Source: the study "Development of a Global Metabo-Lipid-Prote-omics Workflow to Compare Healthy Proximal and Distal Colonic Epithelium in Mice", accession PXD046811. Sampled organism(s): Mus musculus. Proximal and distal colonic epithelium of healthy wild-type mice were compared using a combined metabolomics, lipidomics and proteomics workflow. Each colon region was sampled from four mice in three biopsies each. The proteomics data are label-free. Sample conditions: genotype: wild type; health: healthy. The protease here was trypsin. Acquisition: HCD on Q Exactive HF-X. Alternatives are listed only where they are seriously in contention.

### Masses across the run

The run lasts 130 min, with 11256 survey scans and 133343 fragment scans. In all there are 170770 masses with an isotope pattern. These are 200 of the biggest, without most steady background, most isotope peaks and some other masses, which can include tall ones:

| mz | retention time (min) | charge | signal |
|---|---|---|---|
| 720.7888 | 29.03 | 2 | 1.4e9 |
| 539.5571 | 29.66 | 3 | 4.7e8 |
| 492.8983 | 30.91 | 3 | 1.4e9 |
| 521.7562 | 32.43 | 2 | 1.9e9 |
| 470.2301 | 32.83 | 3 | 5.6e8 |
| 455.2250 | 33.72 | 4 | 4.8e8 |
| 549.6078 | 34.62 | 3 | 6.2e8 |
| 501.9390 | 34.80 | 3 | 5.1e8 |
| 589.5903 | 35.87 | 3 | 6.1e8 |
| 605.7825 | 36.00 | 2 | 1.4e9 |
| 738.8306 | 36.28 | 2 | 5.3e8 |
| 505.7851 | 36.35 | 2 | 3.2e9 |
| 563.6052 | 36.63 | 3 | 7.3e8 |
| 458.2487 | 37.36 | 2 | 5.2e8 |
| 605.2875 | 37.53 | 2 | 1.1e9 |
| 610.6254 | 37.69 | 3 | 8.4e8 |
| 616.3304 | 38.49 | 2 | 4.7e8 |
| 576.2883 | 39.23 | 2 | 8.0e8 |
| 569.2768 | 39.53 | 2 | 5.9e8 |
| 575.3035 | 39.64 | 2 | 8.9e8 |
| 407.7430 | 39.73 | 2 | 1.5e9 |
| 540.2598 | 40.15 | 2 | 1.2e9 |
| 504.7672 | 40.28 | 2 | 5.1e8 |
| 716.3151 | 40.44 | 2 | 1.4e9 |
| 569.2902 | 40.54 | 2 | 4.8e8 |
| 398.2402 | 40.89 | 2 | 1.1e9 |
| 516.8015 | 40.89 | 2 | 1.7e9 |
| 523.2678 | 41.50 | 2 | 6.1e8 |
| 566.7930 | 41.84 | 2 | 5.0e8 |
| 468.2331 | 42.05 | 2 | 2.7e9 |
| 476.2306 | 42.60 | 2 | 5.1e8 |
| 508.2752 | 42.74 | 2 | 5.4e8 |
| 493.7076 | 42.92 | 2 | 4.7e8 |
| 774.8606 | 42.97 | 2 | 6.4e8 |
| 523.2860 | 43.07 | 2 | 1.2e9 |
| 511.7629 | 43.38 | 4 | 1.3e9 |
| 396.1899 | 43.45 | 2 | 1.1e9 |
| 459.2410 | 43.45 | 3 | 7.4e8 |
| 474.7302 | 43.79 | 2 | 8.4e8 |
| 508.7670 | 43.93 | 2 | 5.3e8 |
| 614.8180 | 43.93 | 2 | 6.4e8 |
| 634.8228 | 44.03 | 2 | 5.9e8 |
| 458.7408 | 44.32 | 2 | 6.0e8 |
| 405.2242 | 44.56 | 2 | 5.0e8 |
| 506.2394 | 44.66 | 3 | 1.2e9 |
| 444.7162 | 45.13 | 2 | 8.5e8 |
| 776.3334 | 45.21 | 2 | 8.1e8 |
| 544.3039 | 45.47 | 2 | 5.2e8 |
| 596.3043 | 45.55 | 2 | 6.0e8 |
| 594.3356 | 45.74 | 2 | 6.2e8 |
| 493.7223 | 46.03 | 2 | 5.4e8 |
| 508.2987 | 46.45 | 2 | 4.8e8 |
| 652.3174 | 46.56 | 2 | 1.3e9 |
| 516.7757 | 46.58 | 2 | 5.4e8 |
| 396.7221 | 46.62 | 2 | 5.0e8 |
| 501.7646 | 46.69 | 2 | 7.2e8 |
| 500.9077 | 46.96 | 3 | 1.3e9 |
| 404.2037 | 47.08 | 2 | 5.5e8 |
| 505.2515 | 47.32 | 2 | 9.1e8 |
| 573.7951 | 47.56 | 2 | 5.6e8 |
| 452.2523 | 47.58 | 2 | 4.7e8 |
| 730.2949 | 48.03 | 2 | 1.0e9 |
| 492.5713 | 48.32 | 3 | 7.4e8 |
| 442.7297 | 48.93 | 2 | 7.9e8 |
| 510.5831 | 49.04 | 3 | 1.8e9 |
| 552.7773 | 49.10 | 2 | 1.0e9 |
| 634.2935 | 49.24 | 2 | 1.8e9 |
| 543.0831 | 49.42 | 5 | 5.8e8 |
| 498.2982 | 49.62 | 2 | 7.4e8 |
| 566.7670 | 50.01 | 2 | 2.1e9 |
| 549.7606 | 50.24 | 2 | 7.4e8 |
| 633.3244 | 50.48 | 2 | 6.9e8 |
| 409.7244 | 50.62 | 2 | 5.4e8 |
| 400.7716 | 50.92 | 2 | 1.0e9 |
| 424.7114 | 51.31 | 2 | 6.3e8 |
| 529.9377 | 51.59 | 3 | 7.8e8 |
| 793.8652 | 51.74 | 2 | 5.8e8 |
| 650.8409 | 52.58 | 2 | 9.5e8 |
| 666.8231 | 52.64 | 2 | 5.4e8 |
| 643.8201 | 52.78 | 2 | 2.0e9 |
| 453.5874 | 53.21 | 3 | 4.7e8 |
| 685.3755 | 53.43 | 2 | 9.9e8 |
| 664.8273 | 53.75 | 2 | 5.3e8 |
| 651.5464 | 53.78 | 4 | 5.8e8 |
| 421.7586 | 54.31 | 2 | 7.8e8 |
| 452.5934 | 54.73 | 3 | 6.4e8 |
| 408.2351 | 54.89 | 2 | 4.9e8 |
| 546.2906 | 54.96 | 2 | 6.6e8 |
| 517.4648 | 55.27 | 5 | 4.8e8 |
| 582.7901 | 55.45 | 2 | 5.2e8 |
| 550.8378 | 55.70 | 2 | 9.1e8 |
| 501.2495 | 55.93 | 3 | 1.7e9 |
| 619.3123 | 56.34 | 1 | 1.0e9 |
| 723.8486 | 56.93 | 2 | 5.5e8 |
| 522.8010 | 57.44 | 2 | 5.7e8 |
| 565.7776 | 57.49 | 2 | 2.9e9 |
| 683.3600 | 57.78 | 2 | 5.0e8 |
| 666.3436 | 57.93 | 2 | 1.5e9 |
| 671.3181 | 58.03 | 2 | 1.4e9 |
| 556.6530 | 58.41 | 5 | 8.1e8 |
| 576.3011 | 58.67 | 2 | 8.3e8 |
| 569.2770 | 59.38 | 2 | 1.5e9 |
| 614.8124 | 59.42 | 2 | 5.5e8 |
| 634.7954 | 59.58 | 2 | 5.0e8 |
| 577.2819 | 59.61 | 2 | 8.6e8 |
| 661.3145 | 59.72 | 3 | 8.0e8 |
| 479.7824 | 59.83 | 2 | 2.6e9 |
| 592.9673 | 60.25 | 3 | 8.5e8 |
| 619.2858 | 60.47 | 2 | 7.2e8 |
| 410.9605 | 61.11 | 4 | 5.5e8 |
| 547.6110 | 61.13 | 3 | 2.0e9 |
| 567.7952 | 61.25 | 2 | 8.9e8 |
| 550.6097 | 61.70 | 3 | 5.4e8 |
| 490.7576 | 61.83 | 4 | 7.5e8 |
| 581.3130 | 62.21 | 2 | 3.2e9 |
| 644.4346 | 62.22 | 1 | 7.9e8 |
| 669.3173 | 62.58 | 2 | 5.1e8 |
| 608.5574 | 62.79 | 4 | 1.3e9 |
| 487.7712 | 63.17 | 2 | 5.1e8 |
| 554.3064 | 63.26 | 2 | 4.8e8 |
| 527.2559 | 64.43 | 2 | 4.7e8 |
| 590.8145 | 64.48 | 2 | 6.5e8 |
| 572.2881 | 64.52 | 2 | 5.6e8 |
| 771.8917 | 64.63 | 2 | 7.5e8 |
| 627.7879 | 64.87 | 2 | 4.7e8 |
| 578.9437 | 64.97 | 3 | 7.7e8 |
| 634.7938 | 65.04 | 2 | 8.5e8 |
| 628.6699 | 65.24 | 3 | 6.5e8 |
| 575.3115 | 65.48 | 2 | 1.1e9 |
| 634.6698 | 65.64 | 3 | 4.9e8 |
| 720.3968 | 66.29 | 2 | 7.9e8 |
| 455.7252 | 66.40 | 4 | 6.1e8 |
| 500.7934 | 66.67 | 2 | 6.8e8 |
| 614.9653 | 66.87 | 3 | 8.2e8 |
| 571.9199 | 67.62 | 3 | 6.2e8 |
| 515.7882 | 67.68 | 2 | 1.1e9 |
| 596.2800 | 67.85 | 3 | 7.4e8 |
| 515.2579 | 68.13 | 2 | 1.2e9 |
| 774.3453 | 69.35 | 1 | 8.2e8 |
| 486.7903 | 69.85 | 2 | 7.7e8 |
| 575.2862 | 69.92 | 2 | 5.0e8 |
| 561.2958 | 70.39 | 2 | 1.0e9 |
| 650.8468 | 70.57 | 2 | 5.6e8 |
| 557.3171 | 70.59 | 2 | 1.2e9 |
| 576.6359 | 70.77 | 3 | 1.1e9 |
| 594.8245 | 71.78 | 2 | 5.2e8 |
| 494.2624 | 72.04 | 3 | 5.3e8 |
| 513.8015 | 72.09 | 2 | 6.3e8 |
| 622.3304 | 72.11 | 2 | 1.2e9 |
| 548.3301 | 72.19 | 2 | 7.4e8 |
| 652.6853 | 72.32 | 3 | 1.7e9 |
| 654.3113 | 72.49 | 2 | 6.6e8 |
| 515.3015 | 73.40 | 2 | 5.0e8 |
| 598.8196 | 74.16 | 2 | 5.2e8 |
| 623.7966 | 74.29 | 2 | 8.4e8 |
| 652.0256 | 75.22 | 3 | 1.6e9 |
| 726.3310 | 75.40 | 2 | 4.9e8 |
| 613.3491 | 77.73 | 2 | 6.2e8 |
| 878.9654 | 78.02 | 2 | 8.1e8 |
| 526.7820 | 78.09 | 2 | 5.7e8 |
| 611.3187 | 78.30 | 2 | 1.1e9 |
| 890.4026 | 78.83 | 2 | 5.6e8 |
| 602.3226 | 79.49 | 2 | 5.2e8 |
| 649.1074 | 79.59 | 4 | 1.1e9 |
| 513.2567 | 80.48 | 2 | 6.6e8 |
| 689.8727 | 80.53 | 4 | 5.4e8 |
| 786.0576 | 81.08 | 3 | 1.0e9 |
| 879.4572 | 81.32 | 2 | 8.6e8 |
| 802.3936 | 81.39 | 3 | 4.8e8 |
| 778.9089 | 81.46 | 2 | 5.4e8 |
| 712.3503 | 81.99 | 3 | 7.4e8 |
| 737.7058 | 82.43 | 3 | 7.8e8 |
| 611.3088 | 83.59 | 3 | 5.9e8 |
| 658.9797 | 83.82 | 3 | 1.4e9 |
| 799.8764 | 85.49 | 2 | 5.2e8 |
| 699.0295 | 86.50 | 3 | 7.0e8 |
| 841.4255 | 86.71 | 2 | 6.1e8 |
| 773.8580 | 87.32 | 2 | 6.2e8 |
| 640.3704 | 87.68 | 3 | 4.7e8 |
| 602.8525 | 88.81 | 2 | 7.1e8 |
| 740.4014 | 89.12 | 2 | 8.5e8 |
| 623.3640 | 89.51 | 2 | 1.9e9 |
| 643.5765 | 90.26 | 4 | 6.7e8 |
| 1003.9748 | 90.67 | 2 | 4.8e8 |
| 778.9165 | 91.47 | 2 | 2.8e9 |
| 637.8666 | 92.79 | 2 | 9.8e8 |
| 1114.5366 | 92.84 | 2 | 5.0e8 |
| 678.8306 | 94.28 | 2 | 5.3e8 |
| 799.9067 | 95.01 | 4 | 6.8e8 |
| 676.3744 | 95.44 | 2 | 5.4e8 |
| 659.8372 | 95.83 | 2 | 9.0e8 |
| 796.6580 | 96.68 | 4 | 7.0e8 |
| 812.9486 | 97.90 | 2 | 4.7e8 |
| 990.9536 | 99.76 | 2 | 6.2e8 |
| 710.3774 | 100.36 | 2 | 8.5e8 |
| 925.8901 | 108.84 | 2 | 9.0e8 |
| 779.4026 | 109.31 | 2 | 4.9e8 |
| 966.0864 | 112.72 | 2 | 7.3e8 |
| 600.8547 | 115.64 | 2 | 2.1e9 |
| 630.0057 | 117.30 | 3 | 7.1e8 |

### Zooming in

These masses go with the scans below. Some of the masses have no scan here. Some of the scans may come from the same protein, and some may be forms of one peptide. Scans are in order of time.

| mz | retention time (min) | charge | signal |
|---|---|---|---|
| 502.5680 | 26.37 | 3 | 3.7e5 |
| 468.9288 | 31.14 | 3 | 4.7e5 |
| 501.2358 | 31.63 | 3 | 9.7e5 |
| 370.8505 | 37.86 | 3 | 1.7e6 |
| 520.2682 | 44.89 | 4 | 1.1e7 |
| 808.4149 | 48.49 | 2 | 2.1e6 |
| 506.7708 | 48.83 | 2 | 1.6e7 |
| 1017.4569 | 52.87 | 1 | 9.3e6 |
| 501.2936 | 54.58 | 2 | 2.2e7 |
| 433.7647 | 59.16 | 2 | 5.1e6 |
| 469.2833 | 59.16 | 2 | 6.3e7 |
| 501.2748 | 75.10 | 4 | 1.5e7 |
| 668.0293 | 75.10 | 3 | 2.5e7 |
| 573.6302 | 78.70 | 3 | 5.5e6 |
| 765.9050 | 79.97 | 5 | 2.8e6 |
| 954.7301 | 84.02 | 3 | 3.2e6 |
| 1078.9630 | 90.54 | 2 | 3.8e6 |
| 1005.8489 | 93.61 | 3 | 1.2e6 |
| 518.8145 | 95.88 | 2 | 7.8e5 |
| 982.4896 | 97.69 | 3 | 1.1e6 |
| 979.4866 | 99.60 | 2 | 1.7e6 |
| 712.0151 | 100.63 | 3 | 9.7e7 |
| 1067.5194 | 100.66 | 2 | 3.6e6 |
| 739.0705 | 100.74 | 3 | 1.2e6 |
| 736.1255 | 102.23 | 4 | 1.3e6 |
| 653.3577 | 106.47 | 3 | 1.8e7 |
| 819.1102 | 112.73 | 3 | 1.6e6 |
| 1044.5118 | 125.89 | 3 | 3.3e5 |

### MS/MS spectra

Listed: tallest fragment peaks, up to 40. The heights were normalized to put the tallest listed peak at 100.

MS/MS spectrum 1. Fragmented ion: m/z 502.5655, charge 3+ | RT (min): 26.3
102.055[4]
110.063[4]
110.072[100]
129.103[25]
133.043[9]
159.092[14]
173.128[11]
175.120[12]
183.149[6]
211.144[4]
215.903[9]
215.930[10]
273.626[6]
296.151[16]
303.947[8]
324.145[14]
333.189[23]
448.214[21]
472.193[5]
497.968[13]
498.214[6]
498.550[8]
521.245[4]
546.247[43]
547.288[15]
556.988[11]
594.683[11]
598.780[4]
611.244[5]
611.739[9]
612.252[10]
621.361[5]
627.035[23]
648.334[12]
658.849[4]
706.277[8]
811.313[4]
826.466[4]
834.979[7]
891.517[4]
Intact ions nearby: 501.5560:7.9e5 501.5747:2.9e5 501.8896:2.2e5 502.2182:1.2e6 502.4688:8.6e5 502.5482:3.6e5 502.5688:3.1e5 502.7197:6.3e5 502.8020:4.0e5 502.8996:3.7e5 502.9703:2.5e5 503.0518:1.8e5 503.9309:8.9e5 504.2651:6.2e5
Best candidate: LKEEQATC[Carbamidomethyl]PNC[Carbamidomethyl]R
Probability correct: 0.90
Other possibilities: none close
From: Zinc finger TRAF-type-containing protein 1 (Zftraf1, P0DW87)
Peaks accounted for: y4 546.25; y1 175.12; Imm-C(cam) 133.04; y5 706.28; y4 2+ 273.63; Imm-E 102.06

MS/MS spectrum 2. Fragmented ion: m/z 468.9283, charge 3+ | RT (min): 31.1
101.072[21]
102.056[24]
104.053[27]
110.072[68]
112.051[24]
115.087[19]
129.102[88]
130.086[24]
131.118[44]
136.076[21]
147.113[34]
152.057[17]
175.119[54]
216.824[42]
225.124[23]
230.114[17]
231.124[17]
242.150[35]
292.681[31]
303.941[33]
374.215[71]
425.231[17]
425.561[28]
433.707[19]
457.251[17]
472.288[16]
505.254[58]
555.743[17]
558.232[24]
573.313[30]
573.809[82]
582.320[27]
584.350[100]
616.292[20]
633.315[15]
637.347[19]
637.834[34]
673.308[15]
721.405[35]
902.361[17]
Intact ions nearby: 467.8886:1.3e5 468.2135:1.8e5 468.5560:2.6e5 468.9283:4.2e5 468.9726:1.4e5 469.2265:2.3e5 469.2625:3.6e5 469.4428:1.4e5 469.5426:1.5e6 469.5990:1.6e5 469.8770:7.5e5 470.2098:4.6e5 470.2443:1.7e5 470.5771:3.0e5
Best candidate: LQQEGKHPAQLR
Probability correct: 0.75
Other possibilities: none close
From: Pyrroline-5-carboxylate reductase 3 (Pycr3, Q9DCC4), if the peptide is right
Peaks accounted for: y5 584.35; y10-NH3 2+ 573.81; Imm-H 110.07; y1 175.12; b2 242.15; y6 721.41; y11-NH3 2+ 637.83; y5 2+ 292.68; y10-H2O 2+ 573.31; y10 2+ 582.32; Imm-E 102.06; b2-NH3 225.12; Imm-Q 101.07; y11-H2O 2+ 637.35

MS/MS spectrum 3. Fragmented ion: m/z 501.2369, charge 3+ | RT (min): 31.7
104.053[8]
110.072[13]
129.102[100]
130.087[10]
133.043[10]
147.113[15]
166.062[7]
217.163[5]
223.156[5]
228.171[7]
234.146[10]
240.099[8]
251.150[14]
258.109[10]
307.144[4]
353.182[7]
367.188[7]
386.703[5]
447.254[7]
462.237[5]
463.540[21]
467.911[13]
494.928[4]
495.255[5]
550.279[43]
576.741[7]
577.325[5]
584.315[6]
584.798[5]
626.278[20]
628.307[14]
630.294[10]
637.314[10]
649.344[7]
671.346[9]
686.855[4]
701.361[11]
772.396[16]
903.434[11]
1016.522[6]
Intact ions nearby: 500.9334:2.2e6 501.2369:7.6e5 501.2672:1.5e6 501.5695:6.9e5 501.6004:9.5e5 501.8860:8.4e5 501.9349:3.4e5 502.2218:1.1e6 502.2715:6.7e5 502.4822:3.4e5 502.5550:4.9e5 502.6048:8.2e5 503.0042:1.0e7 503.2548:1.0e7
Best candidate: LHVEGERC[Carbamidomethyl]DVC[Carbamidomethyl]K
Probability correct: 0.90
Other possibilities: none close
From: Laminin subunit beta-1 (Lamb1, P02469)
Peaks accounted for: y1-H2O 129.10; y11 3+ 463.54; y10 2+ 626.28; y1 147.11; b2 251.15; Imm-H 110.07; y1-NH3 130.09; Imm-C(cam) 133.04; y9 2+ 576.74; a2 223.16; y2 307.14

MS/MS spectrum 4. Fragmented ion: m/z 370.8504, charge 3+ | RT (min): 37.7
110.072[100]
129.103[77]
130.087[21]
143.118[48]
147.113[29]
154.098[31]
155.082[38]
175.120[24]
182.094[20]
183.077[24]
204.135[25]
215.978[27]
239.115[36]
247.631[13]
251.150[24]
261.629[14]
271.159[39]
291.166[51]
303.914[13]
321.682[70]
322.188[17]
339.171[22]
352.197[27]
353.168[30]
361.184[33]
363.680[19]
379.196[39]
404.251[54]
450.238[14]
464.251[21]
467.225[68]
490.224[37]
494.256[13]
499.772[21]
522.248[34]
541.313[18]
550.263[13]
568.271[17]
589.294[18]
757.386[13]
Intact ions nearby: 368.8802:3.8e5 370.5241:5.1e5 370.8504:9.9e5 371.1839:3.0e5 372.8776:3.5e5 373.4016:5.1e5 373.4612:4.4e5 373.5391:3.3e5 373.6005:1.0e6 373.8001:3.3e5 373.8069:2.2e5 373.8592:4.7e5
Best candidate: C[Pyro-carbamidomethyl]KLHVEGER
Probability correct: 0.70
Other possibilities: none close
From: Laminin subunit beta-1 (Lamb1, P02469), if the peptide is right
Peaks accounted for: Imm-H 110.07; y4 490.22; b4 522.25; y3 361.18; y1 175.12; y6 2+ 363.68; y5 589.29; b4 2+ 261.63; a4 494.26

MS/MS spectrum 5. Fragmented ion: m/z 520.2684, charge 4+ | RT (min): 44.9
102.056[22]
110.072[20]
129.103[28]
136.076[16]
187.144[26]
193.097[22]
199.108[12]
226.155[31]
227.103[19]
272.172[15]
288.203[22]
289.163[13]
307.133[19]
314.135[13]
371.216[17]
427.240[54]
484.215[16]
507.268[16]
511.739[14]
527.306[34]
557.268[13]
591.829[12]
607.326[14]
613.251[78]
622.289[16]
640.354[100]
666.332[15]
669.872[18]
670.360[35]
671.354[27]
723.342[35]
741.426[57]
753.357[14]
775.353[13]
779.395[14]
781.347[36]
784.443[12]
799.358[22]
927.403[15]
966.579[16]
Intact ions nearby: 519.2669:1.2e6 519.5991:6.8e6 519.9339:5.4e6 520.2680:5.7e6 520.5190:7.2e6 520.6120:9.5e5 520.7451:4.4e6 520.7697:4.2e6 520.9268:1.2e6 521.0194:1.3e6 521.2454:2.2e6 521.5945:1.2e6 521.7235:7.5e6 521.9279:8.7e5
Best candidate: EESREPAPESPKPAGVEIR
Probability correct: 0.90
Other possibilities: none close
From: Dihydropyrimidinase-like 3 (Dpysl3, E9PWE8)
Peaks accounted for: y12 2+ 640.35; b5-H2O 613.25; y7 741.43; y12 3+ 427.24; b7-H2O 781.35; y10 2+ 527.31; internal-PK 226.16; a1 102.06; y2 288.20; b7 799.36; b5-H2O 2+ 307.13; internal-EP 227.10; y7 2+ 371.22; y9 966.58; b4-H2O 484.22; y17 3+ 607.33; internal-PES 314.14; y11 2+ 591.83; internal-EP-CO 199.11
Likely interfering peptide: LGM[Oxidation]TDAFGGR/2 at m/z 520.75, with y3 289.16; y5 507.27; y7 723.34; y9 927.40

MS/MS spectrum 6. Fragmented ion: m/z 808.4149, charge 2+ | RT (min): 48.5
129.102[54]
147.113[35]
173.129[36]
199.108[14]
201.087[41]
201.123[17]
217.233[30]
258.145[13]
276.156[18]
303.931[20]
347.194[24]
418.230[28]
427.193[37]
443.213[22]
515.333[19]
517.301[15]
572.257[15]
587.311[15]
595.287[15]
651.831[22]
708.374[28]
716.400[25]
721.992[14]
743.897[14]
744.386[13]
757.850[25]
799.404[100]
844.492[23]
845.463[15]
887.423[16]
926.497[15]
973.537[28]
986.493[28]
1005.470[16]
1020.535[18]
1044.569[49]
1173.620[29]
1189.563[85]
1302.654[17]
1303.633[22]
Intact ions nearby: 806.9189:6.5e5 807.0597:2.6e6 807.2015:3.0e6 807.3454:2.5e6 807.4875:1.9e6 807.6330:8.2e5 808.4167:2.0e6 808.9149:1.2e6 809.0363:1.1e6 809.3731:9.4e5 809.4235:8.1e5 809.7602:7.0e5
Best candidate: EALEEAEKAQVAAEK
Probability correct: 0.99
Other possibilities: none close
From: Laminin subunit beta-1 (Lamb1, P02469)
Peaks accounted for: prec-H2O 2+ 799.40; y1-H2O 129.10; y10 1044.57; b2 201.09; y1 147.11; y11 1173.62; y4 418.23; y13 2+ 708.37; y9 973.54; y7 716.40; y3 347.19; y8 844.49; b4 443.21; y12 2+ 651.83; y2 276.16; y12 1302.65; b5 572.26; y11 2+ 587.31; y5 517.30; y14 2+ 743.90; y2-H2O 258.15

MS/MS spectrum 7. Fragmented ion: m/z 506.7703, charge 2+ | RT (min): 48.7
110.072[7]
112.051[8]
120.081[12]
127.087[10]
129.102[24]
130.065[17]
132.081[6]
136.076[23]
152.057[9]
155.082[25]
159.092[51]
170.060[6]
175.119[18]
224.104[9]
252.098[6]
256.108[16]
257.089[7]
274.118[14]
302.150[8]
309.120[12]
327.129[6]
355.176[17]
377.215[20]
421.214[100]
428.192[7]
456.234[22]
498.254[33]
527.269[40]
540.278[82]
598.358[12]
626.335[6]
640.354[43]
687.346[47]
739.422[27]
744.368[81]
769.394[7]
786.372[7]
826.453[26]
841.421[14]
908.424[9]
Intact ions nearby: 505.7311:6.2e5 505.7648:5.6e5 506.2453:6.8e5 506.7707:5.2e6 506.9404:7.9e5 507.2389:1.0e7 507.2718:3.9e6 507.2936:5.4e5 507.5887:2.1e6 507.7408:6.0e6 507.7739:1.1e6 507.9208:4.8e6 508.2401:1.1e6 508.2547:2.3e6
Best candidate: WSVLAGHSR
Probability correct: 0.99
Other possibilities: none close
From: Talin-1 (Tln1, P26039)
Peaks accounted for: Imm-W 159.09; y6 640.35; y5 527.27; prec-NH3 2+ 498.25; y7 739.42; y8 826.45; y4 456.23; y1 175.12; b3-H2O 355.18; b2-H2O 256.11; b2 274.12; Imm-H 110.07
Likely interfering peptide: DGPGFYTTR/2 at m/z 507.24, with b4 327.13; y3 377.22; y4 540.28; y5 687.35; y6 744.37; y7 841.42

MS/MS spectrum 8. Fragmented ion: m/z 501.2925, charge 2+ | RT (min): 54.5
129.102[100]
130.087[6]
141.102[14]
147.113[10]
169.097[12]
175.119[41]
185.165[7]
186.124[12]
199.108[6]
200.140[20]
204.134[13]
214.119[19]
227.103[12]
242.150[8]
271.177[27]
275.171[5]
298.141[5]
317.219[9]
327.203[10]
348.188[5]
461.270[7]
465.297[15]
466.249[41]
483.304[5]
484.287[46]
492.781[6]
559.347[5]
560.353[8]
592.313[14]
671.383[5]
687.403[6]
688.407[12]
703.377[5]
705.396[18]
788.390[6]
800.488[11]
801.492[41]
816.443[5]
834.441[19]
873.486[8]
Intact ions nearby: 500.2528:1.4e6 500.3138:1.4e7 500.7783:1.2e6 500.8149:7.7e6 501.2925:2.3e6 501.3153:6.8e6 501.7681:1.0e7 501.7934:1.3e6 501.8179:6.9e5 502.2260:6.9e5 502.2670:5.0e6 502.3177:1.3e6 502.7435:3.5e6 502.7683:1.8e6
Best candidate: KGIWLEAGK
Probability correct: 0.90
Other possibilities: none close
From: Talin-1 (Tln1, P26039)
Peaks accounted for: y1-H2O 129.10; y2 204.13; b2 186.12; b2-NH3 169.10; y1 147.11; y8 873.49; prec-NH3 2+ 492.78; y1-NH3 130.09; y6 703.38; y3 275.17
Likely interfering peptide: APEIMLNSK/2 at m/z 501.77, with b3 298.14; y3 348.19; y4 461.27; y5 592.31; y6 705.40; y7 834.44

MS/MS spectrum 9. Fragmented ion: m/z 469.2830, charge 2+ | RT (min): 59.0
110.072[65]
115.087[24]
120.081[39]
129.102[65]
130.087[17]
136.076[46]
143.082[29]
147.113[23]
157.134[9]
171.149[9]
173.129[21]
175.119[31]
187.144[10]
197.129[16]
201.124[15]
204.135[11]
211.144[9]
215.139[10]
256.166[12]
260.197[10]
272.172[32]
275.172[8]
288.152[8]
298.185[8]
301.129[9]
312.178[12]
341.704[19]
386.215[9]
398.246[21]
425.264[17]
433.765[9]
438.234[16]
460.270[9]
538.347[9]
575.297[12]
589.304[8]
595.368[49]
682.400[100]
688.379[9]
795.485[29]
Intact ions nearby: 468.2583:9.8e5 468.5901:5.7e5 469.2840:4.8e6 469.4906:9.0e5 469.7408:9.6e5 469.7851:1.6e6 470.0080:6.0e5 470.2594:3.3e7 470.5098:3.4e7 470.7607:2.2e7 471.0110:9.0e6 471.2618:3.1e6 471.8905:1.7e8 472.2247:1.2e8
Best candidate: AALSGLLHR
Probability correct: 0.99
Other possibilities: none close
From: Trifunctional enzyme subunit beta, mitochondrial (Hadhb, Q99JY0)
Peaks accounted for: y6 682.40; Imm-H 110.07; y5 595.37; y1 175.12; y7 795.49; b2 143.08; a2 115.09; internal-LS-CO 173.13; y7 2+ 398.25; y6 2+ 341.70; y3 425.26; internal-LS 201.12; y2 312.18; b3 256.17; y4 538.35; y8 2+ 433.77; y5 2+ 298.19
Likely interfering peptide: QLKDKTEFSIIHYAGK/4 at m/z 470.26, with y1 147.11; y2 204.14; y3 275.17; y4 438.23; y5 575.30; y6 688.38

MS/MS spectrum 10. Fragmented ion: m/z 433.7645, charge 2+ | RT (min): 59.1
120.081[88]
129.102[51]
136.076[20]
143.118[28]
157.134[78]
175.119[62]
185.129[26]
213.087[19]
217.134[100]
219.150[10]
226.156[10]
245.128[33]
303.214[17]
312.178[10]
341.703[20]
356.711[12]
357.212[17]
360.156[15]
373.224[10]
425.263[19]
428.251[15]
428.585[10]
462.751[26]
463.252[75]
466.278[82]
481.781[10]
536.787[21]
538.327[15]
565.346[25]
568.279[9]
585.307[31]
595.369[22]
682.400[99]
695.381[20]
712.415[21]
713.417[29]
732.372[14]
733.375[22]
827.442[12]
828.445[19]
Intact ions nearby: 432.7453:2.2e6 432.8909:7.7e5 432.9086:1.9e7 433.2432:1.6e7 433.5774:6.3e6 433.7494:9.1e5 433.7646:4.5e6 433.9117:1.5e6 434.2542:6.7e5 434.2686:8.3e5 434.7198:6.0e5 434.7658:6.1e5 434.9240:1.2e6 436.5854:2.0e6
Against scan 9, this peptide measures about 71.04 Da lighter. The two peak together, so the shorter may have broken off the longer in the ion source. Shared peaks include that scan's y1, y2, y3, y5, y6 and y6 2+. Moved by the same mass: that scan's b3 to 185.13 (b2 here).
Best candidate: ALSGLLHR
Probability correct: 0.98
Other possibilities: none close
From: Trifunctional enzyme subunit beta, mitochondrial (Hadhb, Q99JY0)
Peaks accounted for: y6 682.40; a2 157.13; y1 175.12; b2 185.13; y5 595.37; y6 2+ 341.70; y3 425.26; y2 312.18

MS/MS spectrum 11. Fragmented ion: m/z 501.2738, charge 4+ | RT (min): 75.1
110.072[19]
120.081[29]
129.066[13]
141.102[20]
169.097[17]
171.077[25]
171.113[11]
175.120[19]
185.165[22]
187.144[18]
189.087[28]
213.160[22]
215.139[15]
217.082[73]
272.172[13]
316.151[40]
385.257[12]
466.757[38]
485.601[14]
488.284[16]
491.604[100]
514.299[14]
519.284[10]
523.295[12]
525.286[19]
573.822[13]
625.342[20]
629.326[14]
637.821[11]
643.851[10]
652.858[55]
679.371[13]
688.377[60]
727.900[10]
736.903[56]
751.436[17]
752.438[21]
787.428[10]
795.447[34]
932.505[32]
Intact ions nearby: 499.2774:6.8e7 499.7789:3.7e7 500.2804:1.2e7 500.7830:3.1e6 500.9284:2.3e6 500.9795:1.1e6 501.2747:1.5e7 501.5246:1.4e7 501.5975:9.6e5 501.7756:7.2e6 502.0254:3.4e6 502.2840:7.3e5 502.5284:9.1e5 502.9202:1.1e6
Best candidate: TDVLTPAGTTIHGLHALER
Probability correct: 0.99
Other possibilities: none close
From: Pyrroline-5-carboxylate reductase 3 (Pycr3, Q9DCC4)
Peaks accounted for: y14 3+ 491.60; b2 217.08; y13 2+ 688.38; y14 2+ 736.90; y12 2+ 652.86; b3 316.15; y8 2+ 466.76; y7 795.45; y8 932.51; a2 189.09; internal-VL 213.16; internal-VL-CO 185.17; internal-PA-CO 141.10; y5 625.34; Imm-H 110.07; y15 3+ 525.29; y1 175.12; internal-LT-CO 187.14; internal-PA 169.10; y4 488.28; internal-LT 215.14; y9-H2O 2+ 514.30; y10 2+ 573.82; y13-H2O 2+ 679.37; internal-AG 129.07; y9 2+ 523.30; internal-GL 171.11; y15 2+ 787.43; y12-H2O 2+ 643.85; y14-H2O 2+ 727.90

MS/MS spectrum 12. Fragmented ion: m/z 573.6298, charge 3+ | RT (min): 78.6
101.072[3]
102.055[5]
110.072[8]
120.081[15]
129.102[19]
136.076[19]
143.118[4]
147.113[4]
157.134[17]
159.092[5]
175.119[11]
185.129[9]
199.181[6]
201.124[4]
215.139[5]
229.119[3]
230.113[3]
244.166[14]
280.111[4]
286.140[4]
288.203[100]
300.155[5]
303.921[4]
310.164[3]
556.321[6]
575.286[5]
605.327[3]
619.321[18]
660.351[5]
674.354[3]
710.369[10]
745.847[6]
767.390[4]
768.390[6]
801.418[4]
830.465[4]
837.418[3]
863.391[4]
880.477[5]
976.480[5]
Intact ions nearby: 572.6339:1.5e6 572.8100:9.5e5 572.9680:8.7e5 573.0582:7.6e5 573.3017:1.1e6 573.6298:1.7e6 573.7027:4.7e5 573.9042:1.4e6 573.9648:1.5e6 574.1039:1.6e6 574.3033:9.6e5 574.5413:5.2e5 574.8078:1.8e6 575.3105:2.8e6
Best candidate: ALDPAFKIEDPYSPR
Probability correct: 0.90
Other possibilities: none close
From: Laminin subunit beta-1 (Lamb1, P02469)
Peaks accounted for: Imm-Y 136.08; y5 619.32; a2 157.13; Imm-F 120.08; y1 175.12; y12 2+ 710.37; b2 185.13; y8 976.48; Imm-E 102.06; b3 300.16; y7 863.39; y5 2+ 310.16

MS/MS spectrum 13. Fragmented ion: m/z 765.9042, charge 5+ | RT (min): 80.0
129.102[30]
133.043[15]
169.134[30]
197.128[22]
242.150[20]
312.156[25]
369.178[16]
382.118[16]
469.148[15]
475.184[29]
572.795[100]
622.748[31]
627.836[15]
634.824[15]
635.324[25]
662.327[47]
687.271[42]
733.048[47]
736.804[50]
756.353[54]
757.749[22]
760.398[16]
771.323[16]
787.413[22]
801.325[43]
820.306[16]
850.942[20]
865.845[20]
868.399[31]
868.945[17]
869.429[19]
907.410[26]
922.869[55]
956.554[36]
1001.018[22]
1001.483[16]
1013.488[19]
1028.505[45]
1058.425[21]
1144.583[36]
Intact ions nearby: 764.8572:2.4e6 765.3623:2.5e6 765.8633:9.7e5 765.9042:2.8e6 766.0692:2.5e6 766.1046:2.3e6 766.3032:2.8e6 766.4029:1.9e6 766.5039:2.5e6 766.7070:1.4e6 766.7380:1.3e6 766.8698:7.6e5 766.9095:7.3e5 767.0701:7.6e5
Best candidate: GNC[Carbamidomethyl]FC[Carbamidomethyl]YGHASEC[Carbamidomethyl]APVDGVNEEVEGMVHGHC[Carbamidomethyl]MC[Carbamidomethyl]R
Probability correct: 0.90
Other possibilities: none close
From: Laminin subunit beta-1 (Lamb1, P02469)
Peaks accounted for: y15 2+ 922.87; y12 2+ 736.80; y13 2+ 801.33; y11 2+ 687.27; y10 2+ 622.75; internal-PVD 312.16; y18 2+ 1058.43; y14 2+ 865.85; y6 820.31; y20 3+ 771.32; internal-PVDG 369.18; Imm-C(cam) 133.04

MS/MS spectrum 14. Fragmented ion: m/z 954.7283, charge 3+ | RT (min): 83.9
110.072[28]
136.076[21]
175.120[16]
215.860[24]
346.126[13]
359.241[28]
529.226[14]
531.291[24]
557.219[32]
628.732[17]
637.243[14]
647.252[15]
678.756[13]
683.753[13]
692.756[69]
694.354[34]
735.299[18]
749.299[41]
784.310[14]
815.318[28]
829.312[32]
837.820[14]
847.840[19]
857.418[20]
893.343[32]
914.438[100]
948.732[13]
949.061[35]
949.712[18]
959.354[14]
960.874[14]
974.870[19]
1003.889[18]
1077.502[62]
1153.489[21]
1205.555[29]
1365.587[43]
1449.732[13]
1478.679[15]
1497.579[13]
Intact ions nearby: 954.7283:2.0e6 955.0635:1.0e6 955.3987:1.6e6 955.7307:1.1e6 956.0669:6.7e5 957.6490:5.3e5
Best candidate: C[Pyro-carbamidomethyl]LYHTEGDHC[Carbamidomethyl]QLC[Carbamidomethyl]QYGYYGDALR
Probability correct: 0.70
Other possibilities: none close
From: Laminin subunit beta-1 (Lamb1, P02469), if the peptide is right
Peaks accounted for: y8 914.44; b11 2+ 692.76; y9 1077.50; y11 1365.59; b12 2+ 749.30; prec-NH3 3+ 949.06; y6 694.35; b14 2+ 893.34; b4 557.22; b13 2+ 829.31; y10 1205.56; Imm-H 110.07; y3 359.24; y5 531.29; y19 2+ 1153.49; Imm-Y 136.08; y7 857.42; b15 2+ 974.87; b10 2+ 628.73; y1 175.12; y12 1478.68; b8 959.35; a4 529.23; b11-H2O 2+ 683.75; prec-H2O 3+ 948.73; b12 1497.58

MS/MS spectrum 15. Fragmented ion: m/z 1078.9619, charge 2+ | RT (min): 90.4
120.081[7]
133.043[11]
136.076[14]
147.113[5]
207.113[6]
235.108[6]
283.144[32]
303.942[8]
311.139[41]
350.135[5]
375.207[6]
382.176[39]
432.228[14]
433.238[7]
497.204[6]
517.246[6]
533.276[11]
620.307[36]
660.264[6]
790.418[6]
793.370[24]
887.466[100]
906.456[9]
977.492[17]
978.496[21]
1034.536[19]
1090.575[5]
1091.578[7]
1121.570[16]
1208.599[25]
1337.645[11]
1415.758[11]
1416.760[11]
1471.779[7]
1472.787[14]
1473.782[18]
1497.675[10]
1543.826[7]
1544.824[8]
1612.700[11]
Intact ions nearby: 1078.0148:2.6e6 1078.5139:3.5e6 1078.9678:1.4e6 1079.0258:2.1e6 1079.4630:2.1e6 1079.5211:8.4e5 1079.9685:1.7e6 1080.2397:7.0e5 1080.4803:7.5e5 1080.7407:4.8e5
Best candidate: YFAYDC[Carbamidomethyl]ESSFPGISTGPMK
Probability correct: 0.90
Other possibilities: none close
From: Laminin subunit beta-1 (Lamb1, P02469)
Peaks accounted for: y9 887.47; b2 311.14; b3 382.18; y6 620.31; a2 283.14; y12 1208.60; y10 1034.54; y11 1121.57; y4 432.23; Imm-Y 136.08; y13 1337.65; y5 533.28; y15 1612.70; Imm-C(cam) 133.04; y14 1497.68; Imm-F 120.08; y3 375.21; b5 660.26; internal-FAYD 497.20; y8 790.42; internal-AYD 350.14; y1 147.11
Likely interfering peptide: SFC[Carbamidomethyl]SMAGPNLIAIGSSESAQK/2 at m/z 1078.02, with b2 235.11; y4 433.24; y8 793.37; y9 906.46; y10 977.49; y11 1090.58; y15 1471.78

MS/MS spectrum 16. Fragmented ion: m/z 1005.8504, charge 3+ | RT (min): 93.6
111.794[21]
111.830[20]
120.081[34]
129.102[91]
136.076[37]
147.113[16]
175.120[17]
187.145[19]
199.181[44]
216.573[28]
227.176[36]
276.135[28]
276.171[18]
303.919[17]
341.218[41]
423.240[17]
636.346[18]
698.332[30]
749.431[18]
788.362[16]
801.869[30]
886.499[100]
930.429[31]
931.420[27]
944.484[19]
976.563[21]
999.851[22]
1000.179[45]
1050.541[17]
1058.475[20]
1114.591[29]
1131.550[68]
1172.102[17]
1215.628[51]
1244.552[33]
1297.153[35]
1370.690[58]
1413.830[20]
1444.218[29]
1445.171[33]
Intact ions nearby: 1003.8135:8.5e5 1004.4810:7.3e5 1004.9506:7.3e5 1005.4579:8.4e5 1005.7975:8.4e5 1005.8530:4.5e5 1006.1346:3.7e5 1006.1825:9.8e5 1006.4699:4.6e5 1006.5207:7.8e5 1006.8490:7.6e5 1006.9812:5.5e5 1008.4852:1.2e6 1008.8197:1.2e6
Best candidate: KFFYSDQNVDSRDPVQLNLLYVQAR
Probability correct: 0.99
Other possibilities: none close
From: Talin-1 (Tln1, P26039) (or a close relative)
Peaks accounted for: y15 2+ 886.50; y23 2+ 1370.69; y21 2+ 1215.63; prec-NH3 3+ 1000.18; internal-LL-CO 199.18; internal-VQL 341.22; Imm-Y 136.08; internal-LL 227.18; y22 2+ 1297.15; Imm-F 120.08; b10 1244.55; b13 2+ 801.87; y24 2+ 1444.22; y19 2+ 1114.59; prec-H2O 3+ 999.85; y8 976.56; y12 1413.83; b2 276.17; y6 749.43; y5 636.35; y20 2+ 1172.10; y1 175.12; b3 423.24; b6 788.36

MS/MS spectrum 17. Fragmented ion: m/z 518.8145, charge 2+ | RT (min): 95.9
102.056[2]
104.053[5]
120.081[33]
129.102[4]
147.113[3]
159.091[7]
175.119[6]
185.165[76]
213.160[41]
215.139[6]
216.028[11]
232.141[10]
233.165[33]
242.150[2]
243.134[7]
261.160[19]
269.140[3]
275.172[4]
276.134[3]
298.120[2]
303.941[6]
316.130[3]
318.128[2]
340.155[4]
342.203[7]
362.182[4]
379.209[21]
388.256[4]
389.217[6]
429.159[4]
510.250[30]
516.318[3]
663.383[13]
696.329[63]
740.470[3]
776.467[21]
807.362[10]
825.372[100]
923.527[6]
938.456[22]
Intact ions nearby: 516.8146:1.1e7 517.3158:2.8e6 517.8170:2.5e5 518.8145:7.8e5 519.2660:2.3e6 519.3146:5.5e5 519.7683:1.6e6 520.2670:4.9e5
Best candidate: LFLFQIQK
Probability correct: 0.99
Other possibilities: none close
From: Zinc finger TRAF-type-containing protein 1 (Zftraf1, P0DW87)
Peaks accounted for: Imm-F 120.08; a2 233.17; y6 776.47; b2 261.16; y5 663.38; internal-LFQ 389.22; y3 388.26; y1-H2O 129.10; y2 275.17; y1 147.11; y4 516.32
Likely interfering peptide: VLEWMFGR/2 at m/z 519.27, with y1 175.12; b2 213.16; y2 232.14; b3 342.20; y3 379.21; y4 510.25; y5 696.33; y6 825.37; y7 938.46

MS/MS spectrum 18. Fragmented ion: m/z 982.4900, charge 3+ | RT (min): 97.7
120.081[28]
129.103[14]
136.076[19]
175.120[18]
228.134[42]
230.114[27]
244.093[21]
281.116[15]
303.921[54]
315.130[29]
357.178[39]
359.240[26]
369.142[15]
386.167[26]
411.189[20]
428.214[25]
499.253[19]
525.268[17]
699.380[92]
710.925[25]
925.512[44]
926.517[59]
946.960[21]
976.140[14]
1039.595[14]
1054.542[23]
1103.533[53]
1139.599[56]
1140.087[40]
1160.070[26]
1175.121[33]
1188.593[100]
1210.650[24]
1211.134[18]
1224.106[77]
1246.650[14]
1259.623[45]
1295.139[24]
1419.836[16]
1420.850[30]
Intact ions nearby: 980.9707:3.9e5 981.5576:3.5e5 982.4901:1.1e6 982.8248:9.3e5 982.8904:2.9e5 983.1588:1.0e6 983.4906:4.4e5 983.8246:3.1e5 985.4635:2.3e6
Best candidate: LNEAAAGLNQAATELVQAS[Phospho]RGTPQDLAR
Probability correct: 0.45
Other possibilities: LNEAAAGLNQAATELVQASRGT[Phospho]PQDLAR (0.40); LNEAAAGLNQAAT[Phospho]ELVQASRGTPQDLAR (0.05)
From: Talin-1 (Tln1, P26039)
Fragments explained for the first candidate: y22 2+ 1188.59; y6 699.38; y23 2+ 1224.11; y22-H3PO4 2+ 1139.60; y20 2+ 1103.53; y24 2+ 1259.62; b2 228.13; b3 357.18; y23-H3PO4 2+ 1175.12; internal-NEA 315.13; internal-NEAA 386.17; y21 2+ 1160.07; y3 359.24; b4 428.21; y25 2+ 1295.14; y24-H3PO4 2+ 1210.65; y20-H3PO4 2+ 1054.54; internal-NE 244.09; y17 2+ 946.96; b4-NH3 411.19; b5 499.25; y1 175.12; internal-PQDLA 525.27

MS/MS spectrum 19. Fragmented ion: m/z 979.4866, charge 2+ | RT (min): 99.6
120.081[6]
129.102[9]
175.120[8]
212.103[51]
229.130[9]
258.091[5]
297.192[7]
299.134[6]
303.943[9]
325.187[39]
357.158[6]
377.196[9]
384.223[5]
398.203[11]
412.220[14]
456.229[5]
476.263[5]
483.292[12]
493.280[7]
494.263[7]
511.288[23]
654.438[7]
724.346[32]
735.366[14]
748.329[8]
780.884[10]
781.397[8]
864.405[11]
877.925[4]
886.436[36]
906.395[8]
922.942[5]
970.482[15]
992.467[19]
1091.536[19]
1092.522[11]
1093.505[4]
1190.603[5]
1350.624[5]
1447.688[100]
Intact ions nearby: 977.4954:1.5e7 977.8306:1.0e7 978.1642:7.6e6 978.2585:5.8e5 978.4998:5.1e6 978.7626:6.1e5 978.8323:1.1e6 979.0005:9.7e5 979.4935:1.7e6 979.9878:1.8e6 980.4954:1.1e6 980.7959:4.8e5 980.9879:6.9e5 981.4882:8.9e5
Best candidate: VSPNLPC[Carbamidomethyl]VVQEGAMVMAR
Probability correct: 0.99
Other possibilities: none close
From: Pyrroline-5-carboxylate reductase 3 (Pycr3, Q9DCC4)
Peaks accounted for: y13 1447.69; internal-PN 212.10; internal-PNL 325.19; y16 2+ 886.44; y13 2+ 724.35; b5 511.29; y10 1091.54; y9 992.47; prec-H2O 2+ 970.48; internal-SPNL 412.22; y7 735.37; a5 483.29; b4 398.20; y8 864.41; y14 2+ 780.88; y3 377.20; y2-NH3 229.13; y1 175.12; b5-NH3 494.26; b5-H2O 493.28; internal-PC[Carbamidomethyl]V 357.16; internal-SPN 299.13; y12 1350.62; y11 1190.60; internal-PC[Carbamidomethyl]VV 456.23; y4 476.26; internal-PC[Carbamidomethyl] 258.09; y16-NH3 2+ 877.93

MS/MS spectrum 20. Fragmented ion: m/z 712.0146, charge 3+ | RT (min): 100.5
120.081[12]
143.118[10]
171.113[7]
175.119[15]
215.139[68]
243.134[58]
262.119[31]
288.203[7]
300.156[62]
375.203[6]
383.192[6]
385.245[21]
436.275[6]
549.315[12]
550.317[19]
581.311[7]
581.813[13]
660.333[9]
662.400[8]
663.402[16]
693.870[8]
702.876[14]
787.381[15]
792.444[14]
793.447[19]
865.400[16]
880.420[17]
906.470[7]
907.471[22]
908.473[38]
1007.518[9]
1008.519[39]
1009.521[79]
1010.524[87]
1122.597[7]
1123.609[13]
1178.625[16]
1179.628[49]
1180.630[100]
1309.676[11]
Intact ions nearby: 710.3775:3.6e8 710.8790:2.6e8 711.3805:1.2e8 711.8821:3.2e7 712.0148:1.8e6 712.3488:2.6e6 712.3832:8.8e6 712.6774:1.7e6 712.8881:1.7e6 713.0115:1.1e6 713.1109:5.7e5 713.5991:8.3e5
Best candidate: FNIWGGSLSLGHPFGATGC[Carbamidomethyl]R
Probability correct: 0.90
Other possibilities: none close
From: Trifunctional enzyme subunit beta, mitochondrial (Hadhb, Q99JY0)
Peaks accounted for: b2 262.12; y17 2+ 880.42; y8 865.40; y16 2+ 787.38; y1 175.12; Imm-F 120.08; b3 375.20

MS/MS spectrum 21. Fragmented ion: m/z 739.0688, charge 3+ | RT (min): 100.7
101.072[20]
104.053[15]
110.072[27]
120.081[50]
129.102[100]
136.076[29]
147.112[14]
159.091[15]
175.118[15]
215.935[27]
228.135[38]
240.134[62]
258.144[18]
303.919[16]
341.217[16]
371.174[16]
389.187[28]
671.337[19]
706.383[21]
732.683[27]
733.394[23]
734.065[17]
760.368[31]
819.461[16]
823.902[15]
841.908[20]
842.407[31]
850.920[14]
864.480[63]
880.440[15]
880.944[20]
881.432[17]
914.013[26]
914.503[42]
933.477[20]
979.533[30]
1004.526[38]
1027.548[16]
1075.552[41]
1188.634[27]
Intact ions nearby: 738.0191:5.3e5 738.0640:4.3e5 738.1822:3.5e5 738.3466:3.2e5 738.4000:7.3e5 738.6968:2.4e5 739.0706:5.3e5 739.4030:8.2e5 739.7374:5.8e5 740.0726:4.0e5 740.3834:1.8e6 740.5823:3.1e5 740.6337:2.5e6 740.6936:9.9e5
Best candidate: EKMVGGIAQIIAAQEEMLRK
Probability correct: 0.90
Other possibilities: none close
From: Talin-1 (Tln1, P26039)
Peaks accounted for: y1-H2O 129.10; y16 2+ 864.48; b2-H2O 240.13; y9 1075.55; y8 1004.53; internal-GGI 228.14; y18 2+ 979.53; b3 389.19; y10 1188.63; y17 2+ 914.01; prec-NH3 3+ 733.39; y12-H2O 2+ 706.38; y7 933.48; Imm-Q 101.07; b2 258.14; b10 1027.55; b3-H2O 371.17; Imm-M 104.05; y1 147.11

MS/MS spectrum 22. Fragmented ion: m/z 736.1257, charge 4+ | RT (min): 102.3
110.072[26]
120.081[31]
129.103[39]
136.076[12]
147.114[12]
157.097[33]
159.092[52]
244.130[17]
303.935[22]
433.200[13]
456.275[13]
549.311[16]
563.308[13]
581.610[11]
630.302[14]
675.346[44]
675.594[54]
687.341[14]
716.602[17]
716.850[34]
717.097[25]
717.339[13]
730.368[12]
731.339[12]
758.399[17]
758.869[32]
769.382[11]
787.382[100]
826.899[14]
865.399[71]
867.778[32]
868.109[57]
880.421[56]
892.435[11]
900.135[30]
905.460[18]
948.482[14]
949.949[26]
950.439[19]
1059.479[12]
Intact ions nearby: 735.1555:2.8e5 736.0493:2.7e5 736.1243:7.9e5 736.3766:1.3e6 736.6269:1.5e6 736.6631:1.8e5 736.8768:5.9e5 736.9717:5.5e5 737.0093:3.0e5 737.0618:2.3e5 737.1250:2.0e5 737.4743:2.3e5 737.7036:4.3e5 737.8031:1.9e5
Against scan 20, the neutral mass is about 807.45 Da heavier. Recurring here: that scan's y8, y16 2+ and y17 2+.
Best candidate: VGSPPLEKFNIWGGSLSLGHPFGATGC[Carbamidomethyl]R
Probability correct: 0.90
Other possibilities: none close
From: Trifunctional enzyme subunit beta, mitochondrial (Hadhb, Q99JY0)
Peaks accounted for: y16 2+ 787.38; y8 865.40; y24 3+ isotope 868.11; y17 2+ 880.42; y25 4+ isotope 675.59; Imm-W 159.09; y25 4+ 675.35; a2 129.10; b2 157.10; y24 3+ 867.78; y15 2+ 758.87; Imm-F 120.08; Imm-H 110.07; b3 244.13; y12 2+ 630.30; y8 2+ 433.20; y10 1059.48

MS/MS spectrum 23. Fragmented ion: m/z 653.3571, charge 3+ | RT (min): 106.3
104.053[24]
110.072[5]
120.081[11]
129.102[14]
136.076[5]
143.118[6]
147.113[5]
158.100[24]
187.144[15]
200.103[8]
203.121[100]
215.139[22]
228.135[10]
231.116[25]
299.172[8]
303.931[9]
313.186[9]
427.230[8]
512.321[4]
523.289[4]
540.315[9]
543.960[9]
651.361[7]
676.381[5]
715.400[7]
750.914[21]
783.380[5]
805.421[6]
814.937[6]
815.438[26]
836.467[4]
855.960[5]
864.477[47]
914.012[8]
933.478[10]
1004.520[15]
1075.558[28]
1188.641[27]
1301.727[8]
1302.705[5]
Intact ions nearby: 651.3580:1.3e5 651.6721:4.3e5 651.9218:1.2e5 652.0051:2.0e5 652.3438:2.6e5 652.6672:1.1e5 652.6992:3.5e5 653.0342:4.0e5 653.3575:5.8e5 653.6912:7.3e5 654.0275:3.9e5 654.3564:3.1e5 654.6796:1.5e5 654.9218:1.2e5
Relative to scan 21, the neutral mass is about 257.14 Da lighter. Recurring here: that scan's y1, y7, y8, y9, y10, y16 2+ and y17 2+.
Best candidate: MVGGIAQIIAAQEEMLRK
Probability correct: 0.99
Other possibilities: none close
From: Talin-1 (Tln1, P26039)
Peaks accounted for: a2 203.12; y16 2+ 864.48; y9 1075.56; y10 1188.64; b2 231.12; Imm-M 104.05; y13 2+ 750.91; y8 1004.52; y1-H2O 129.10; internal-GGI 228.14; y7 933.48; internal-IAQ 313.19; internal-GGIA 299.17; y17 2+ 914.01; y11 1301.73; internal-AQ 200.10; y12 2+ 715.40; y11 2+ 651.36; y6 805.42; y1 147.11; y16-NH3 2+ 855.96; y5 676.38

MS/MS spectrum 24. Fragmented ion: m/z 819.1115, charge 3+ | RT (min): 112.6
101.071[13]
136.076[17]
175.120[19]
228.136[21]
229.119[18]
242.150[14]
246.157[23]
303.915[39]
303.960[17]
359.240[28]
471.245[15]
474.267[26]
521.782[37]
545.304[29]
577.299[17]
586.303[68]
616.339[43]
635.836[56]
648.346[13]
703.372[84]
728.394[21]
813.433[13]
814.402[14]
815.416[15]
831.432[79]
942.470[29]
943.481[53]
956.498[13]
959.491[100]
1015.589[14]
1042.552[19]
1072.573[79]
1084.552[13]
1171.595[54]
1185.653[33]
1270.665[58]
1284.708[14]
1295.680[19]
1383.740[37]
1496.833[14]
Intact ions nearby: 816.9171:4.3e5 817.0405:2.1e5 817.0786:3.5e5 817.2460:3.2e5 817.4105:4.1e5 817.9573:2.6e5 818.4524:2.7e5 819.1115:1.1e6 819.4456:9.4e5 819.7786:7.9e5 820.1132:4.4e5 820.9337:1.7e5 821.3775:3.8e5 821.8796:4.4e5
Best candidate: ERVETLSQVEVILQQSAADIAR
Probability correct: 0.99
Other possibilities: none close
From: Laminin subunit beta-1 (Lamb1, P02469)
Peaks accounted for: y9 959.49; y7 703.37; y10 1072.57; y8 831.43; b10 2+ 586.30; b11 1270.67; b11 2+ 635.84; b10 1171.60; b8 943.48; y6 616.34; b12 1383.74; b9 2+ 521.78; y11 1185.65; y5 545.30; y9-NH3 942.47; y3 359.24; y4 474.27; y2 246.16; internal-QV 228.14; b6 728.39; b9 1042.55; y1 175.12; internal-VE 229.12; b10-H2O 2+ 577.30; y9-H2O 2+ 471.25; internal-LQ 242.15; b13 1496.83; y8-NH3 814.40; prec-NH3 3+ 813.43; Imm-Q 101.07

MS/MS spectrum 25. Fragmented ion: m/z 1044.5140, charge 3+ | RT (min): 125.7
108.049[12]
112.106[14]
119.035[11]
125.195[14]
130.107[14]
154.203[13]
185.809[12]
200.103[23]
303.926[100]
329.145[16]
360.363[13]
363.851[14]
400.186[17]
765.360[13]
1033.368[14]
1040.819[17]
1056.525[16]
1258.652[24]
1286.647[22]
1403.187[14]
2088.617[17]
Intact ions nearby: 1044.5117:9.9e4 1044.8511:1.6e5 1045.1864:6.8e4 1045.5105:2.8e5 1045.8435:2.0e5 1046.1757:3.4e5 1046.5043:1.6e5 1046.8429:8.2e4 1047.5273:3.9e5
Best candidate: AQEAC[Carbamidomethyl]GPLEM[Oxidation]DSALSVVQNLEKDLQEIK
Probability correct: 0.60
Other possibilities: none close
From: Talin-1 (Tln1, P26039), if the peptide is right
Peaks accounted for: b2 200.10; y23 2+ 1286.65; b4 400.19; b3 329.15

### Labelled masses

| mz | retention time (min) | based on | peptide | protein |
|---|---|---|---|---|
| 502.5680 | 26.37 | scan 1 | LKEEQATC[Carbamidomethyl]PNC[Carbamidomethyl]R | Zftraf1 |
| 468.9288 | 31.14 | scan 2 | LQQEGKHPAQLR (uncertain) | Pycr3, if the peptide is right |
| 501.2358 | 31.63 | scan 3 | LHVEGERC[Carbamidomethyl]DVC[Carbamidomethyl]K | Lamb1 |
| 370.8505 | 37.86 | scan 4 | C[Pyro-carbamidomethyl]KLHVEGER (uncertain) | Lamb1, if the peptide is right |
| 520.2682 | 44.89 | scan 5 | EESREPAPESPKPAGVEIR | Dpysl3 |
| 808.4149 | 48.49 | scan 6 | EALEEAEKAQVAAEK | Lamb1 |
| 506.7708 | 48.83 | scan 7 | WSVLAGHSR | Tln1 |
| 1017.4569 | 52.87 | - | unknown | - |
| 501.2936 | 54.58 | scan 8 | KGIWLEAGK | Tln1 |
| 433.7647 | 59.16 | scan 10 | ALSGLLHR | Hadhb |
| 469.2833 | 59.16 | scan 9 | AALSGLLHR | Hadhb |
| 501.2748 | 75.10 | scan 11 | TDVLTPAGTTIHGLHALER | Pycr3 |
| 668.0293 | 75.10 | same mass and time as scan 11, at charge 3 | TDVLTPAGTTIHGLHALER | Pycr3 |
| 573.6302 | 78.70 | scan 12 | ALDPAFKIEDPYSPR | Lamb1 |
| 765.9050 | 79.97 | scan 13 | GNC[Carbamidomethyl]FC[Carbamidomethyl]YGHASEC[Carbamidomethyl]APVDGVNEEVEGMVHGHC[Carbamidomethyl]MC[Carbamidomethyl]R | Lamb1 |
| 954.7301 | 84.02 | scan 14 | C[Pyro-carbamidomethyl]LYHTEGDHC[Carbamidomethyl]QLC[Carbamidomethyl]QYGYYGDALR (uncertain) | Lamb1, if the peptide is right |
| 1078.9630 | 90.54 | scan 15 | YFAYDC[Carbamidomethyl]ESSFPGISTGPMK | Lamb1 |
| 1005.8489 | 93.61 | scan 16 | KFFYSDQNVDSRDPVQLNLLYVQAR | Tln1 (or a close relative) |
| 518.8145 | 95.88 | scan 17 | LFLFQIQK | Zftraf1 |
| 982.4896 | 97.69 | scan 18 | LNEAAAGLNQAATELVQAS[Phospho]RGTPQDLAR (site uncertain) | Tln1 |
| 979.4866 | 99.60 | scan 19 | VSPNLPC[Carbamidomethyl]VVQEGAMVMAR | Pycr3 |
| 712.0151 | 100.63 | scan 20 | FNIWGGSLSLGHPFGATGC[Carbamidomethyl]R | Hadhb |
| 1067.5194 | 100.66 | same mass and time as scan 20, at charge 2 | FNIWGGSLSLGHPFGATGC[Carbamidomethyl]R | Hadhb |
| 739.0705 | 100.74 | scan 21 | EKMVGGIAQIIAAQEEMLRK | Tln1 |
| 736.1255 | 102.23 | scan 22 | VGSPPLEKFNIWGGSLSLGHPFGATGC[Carbamidomethyl]R | Hadhb |
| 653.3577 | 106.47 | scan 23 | MVGGIAQIIAAQEEMLRK | Tln1 |
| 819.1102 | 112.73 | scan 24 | ERVETLSQVEVILQQSAADIAR | Lamb1 |
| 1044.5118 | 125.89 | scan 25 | AQEAC[Carbamidomethyl]GPLEM[Oxidation]DSALSVVQNLEKDLQEIK (uncertain) | Tln1, if the peptide is right |

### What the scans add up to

- Scans 1 and 17: 2 peptides of Zinc finger TRAF-type-containing protein 1 (Zftraf1, P0DW87). These scans cover residues 140-151 and 392-399 of its 399 residues.
- Scans 3, 6, 12, 13, 15 and 24: 6 peptides of Laminin subunit beta-1 (Lamb1, P02469). These scans cover residues 165-183, 209-223, 269-301, 430-441, 1549-1570 and 1597-1611 of its 1786 residues. Scans 4 and 14 may belong here too.
- Scans 7, 8, 16, 18, 21 and 23: 6 peptides of Talin-1 (Tln1, P26039). These scans cover residues 58-66, 196-220, 1242-1269, 1630-1638 and 2492-2511 of its 2541 residues. 1 of the peptides could also come from a close relative. Scan 25 may belong here too.
- Scans 9, 10, 20 and 22: 4 peptides of Trifunctional enzyme subunit beta, mitochondrial (Hadhb, Q99JY0). These scans cover residues 83-91 and 410-437 of its 475 residues.
- Scans 11 and 19: 2 peptides of Pyrroline-5-carboxylate reductase 3 (Pycr3, Q9DCC4). These scans cover residues 123-140 and 232-250 of its 274 residues. Scan 2 may belong here too.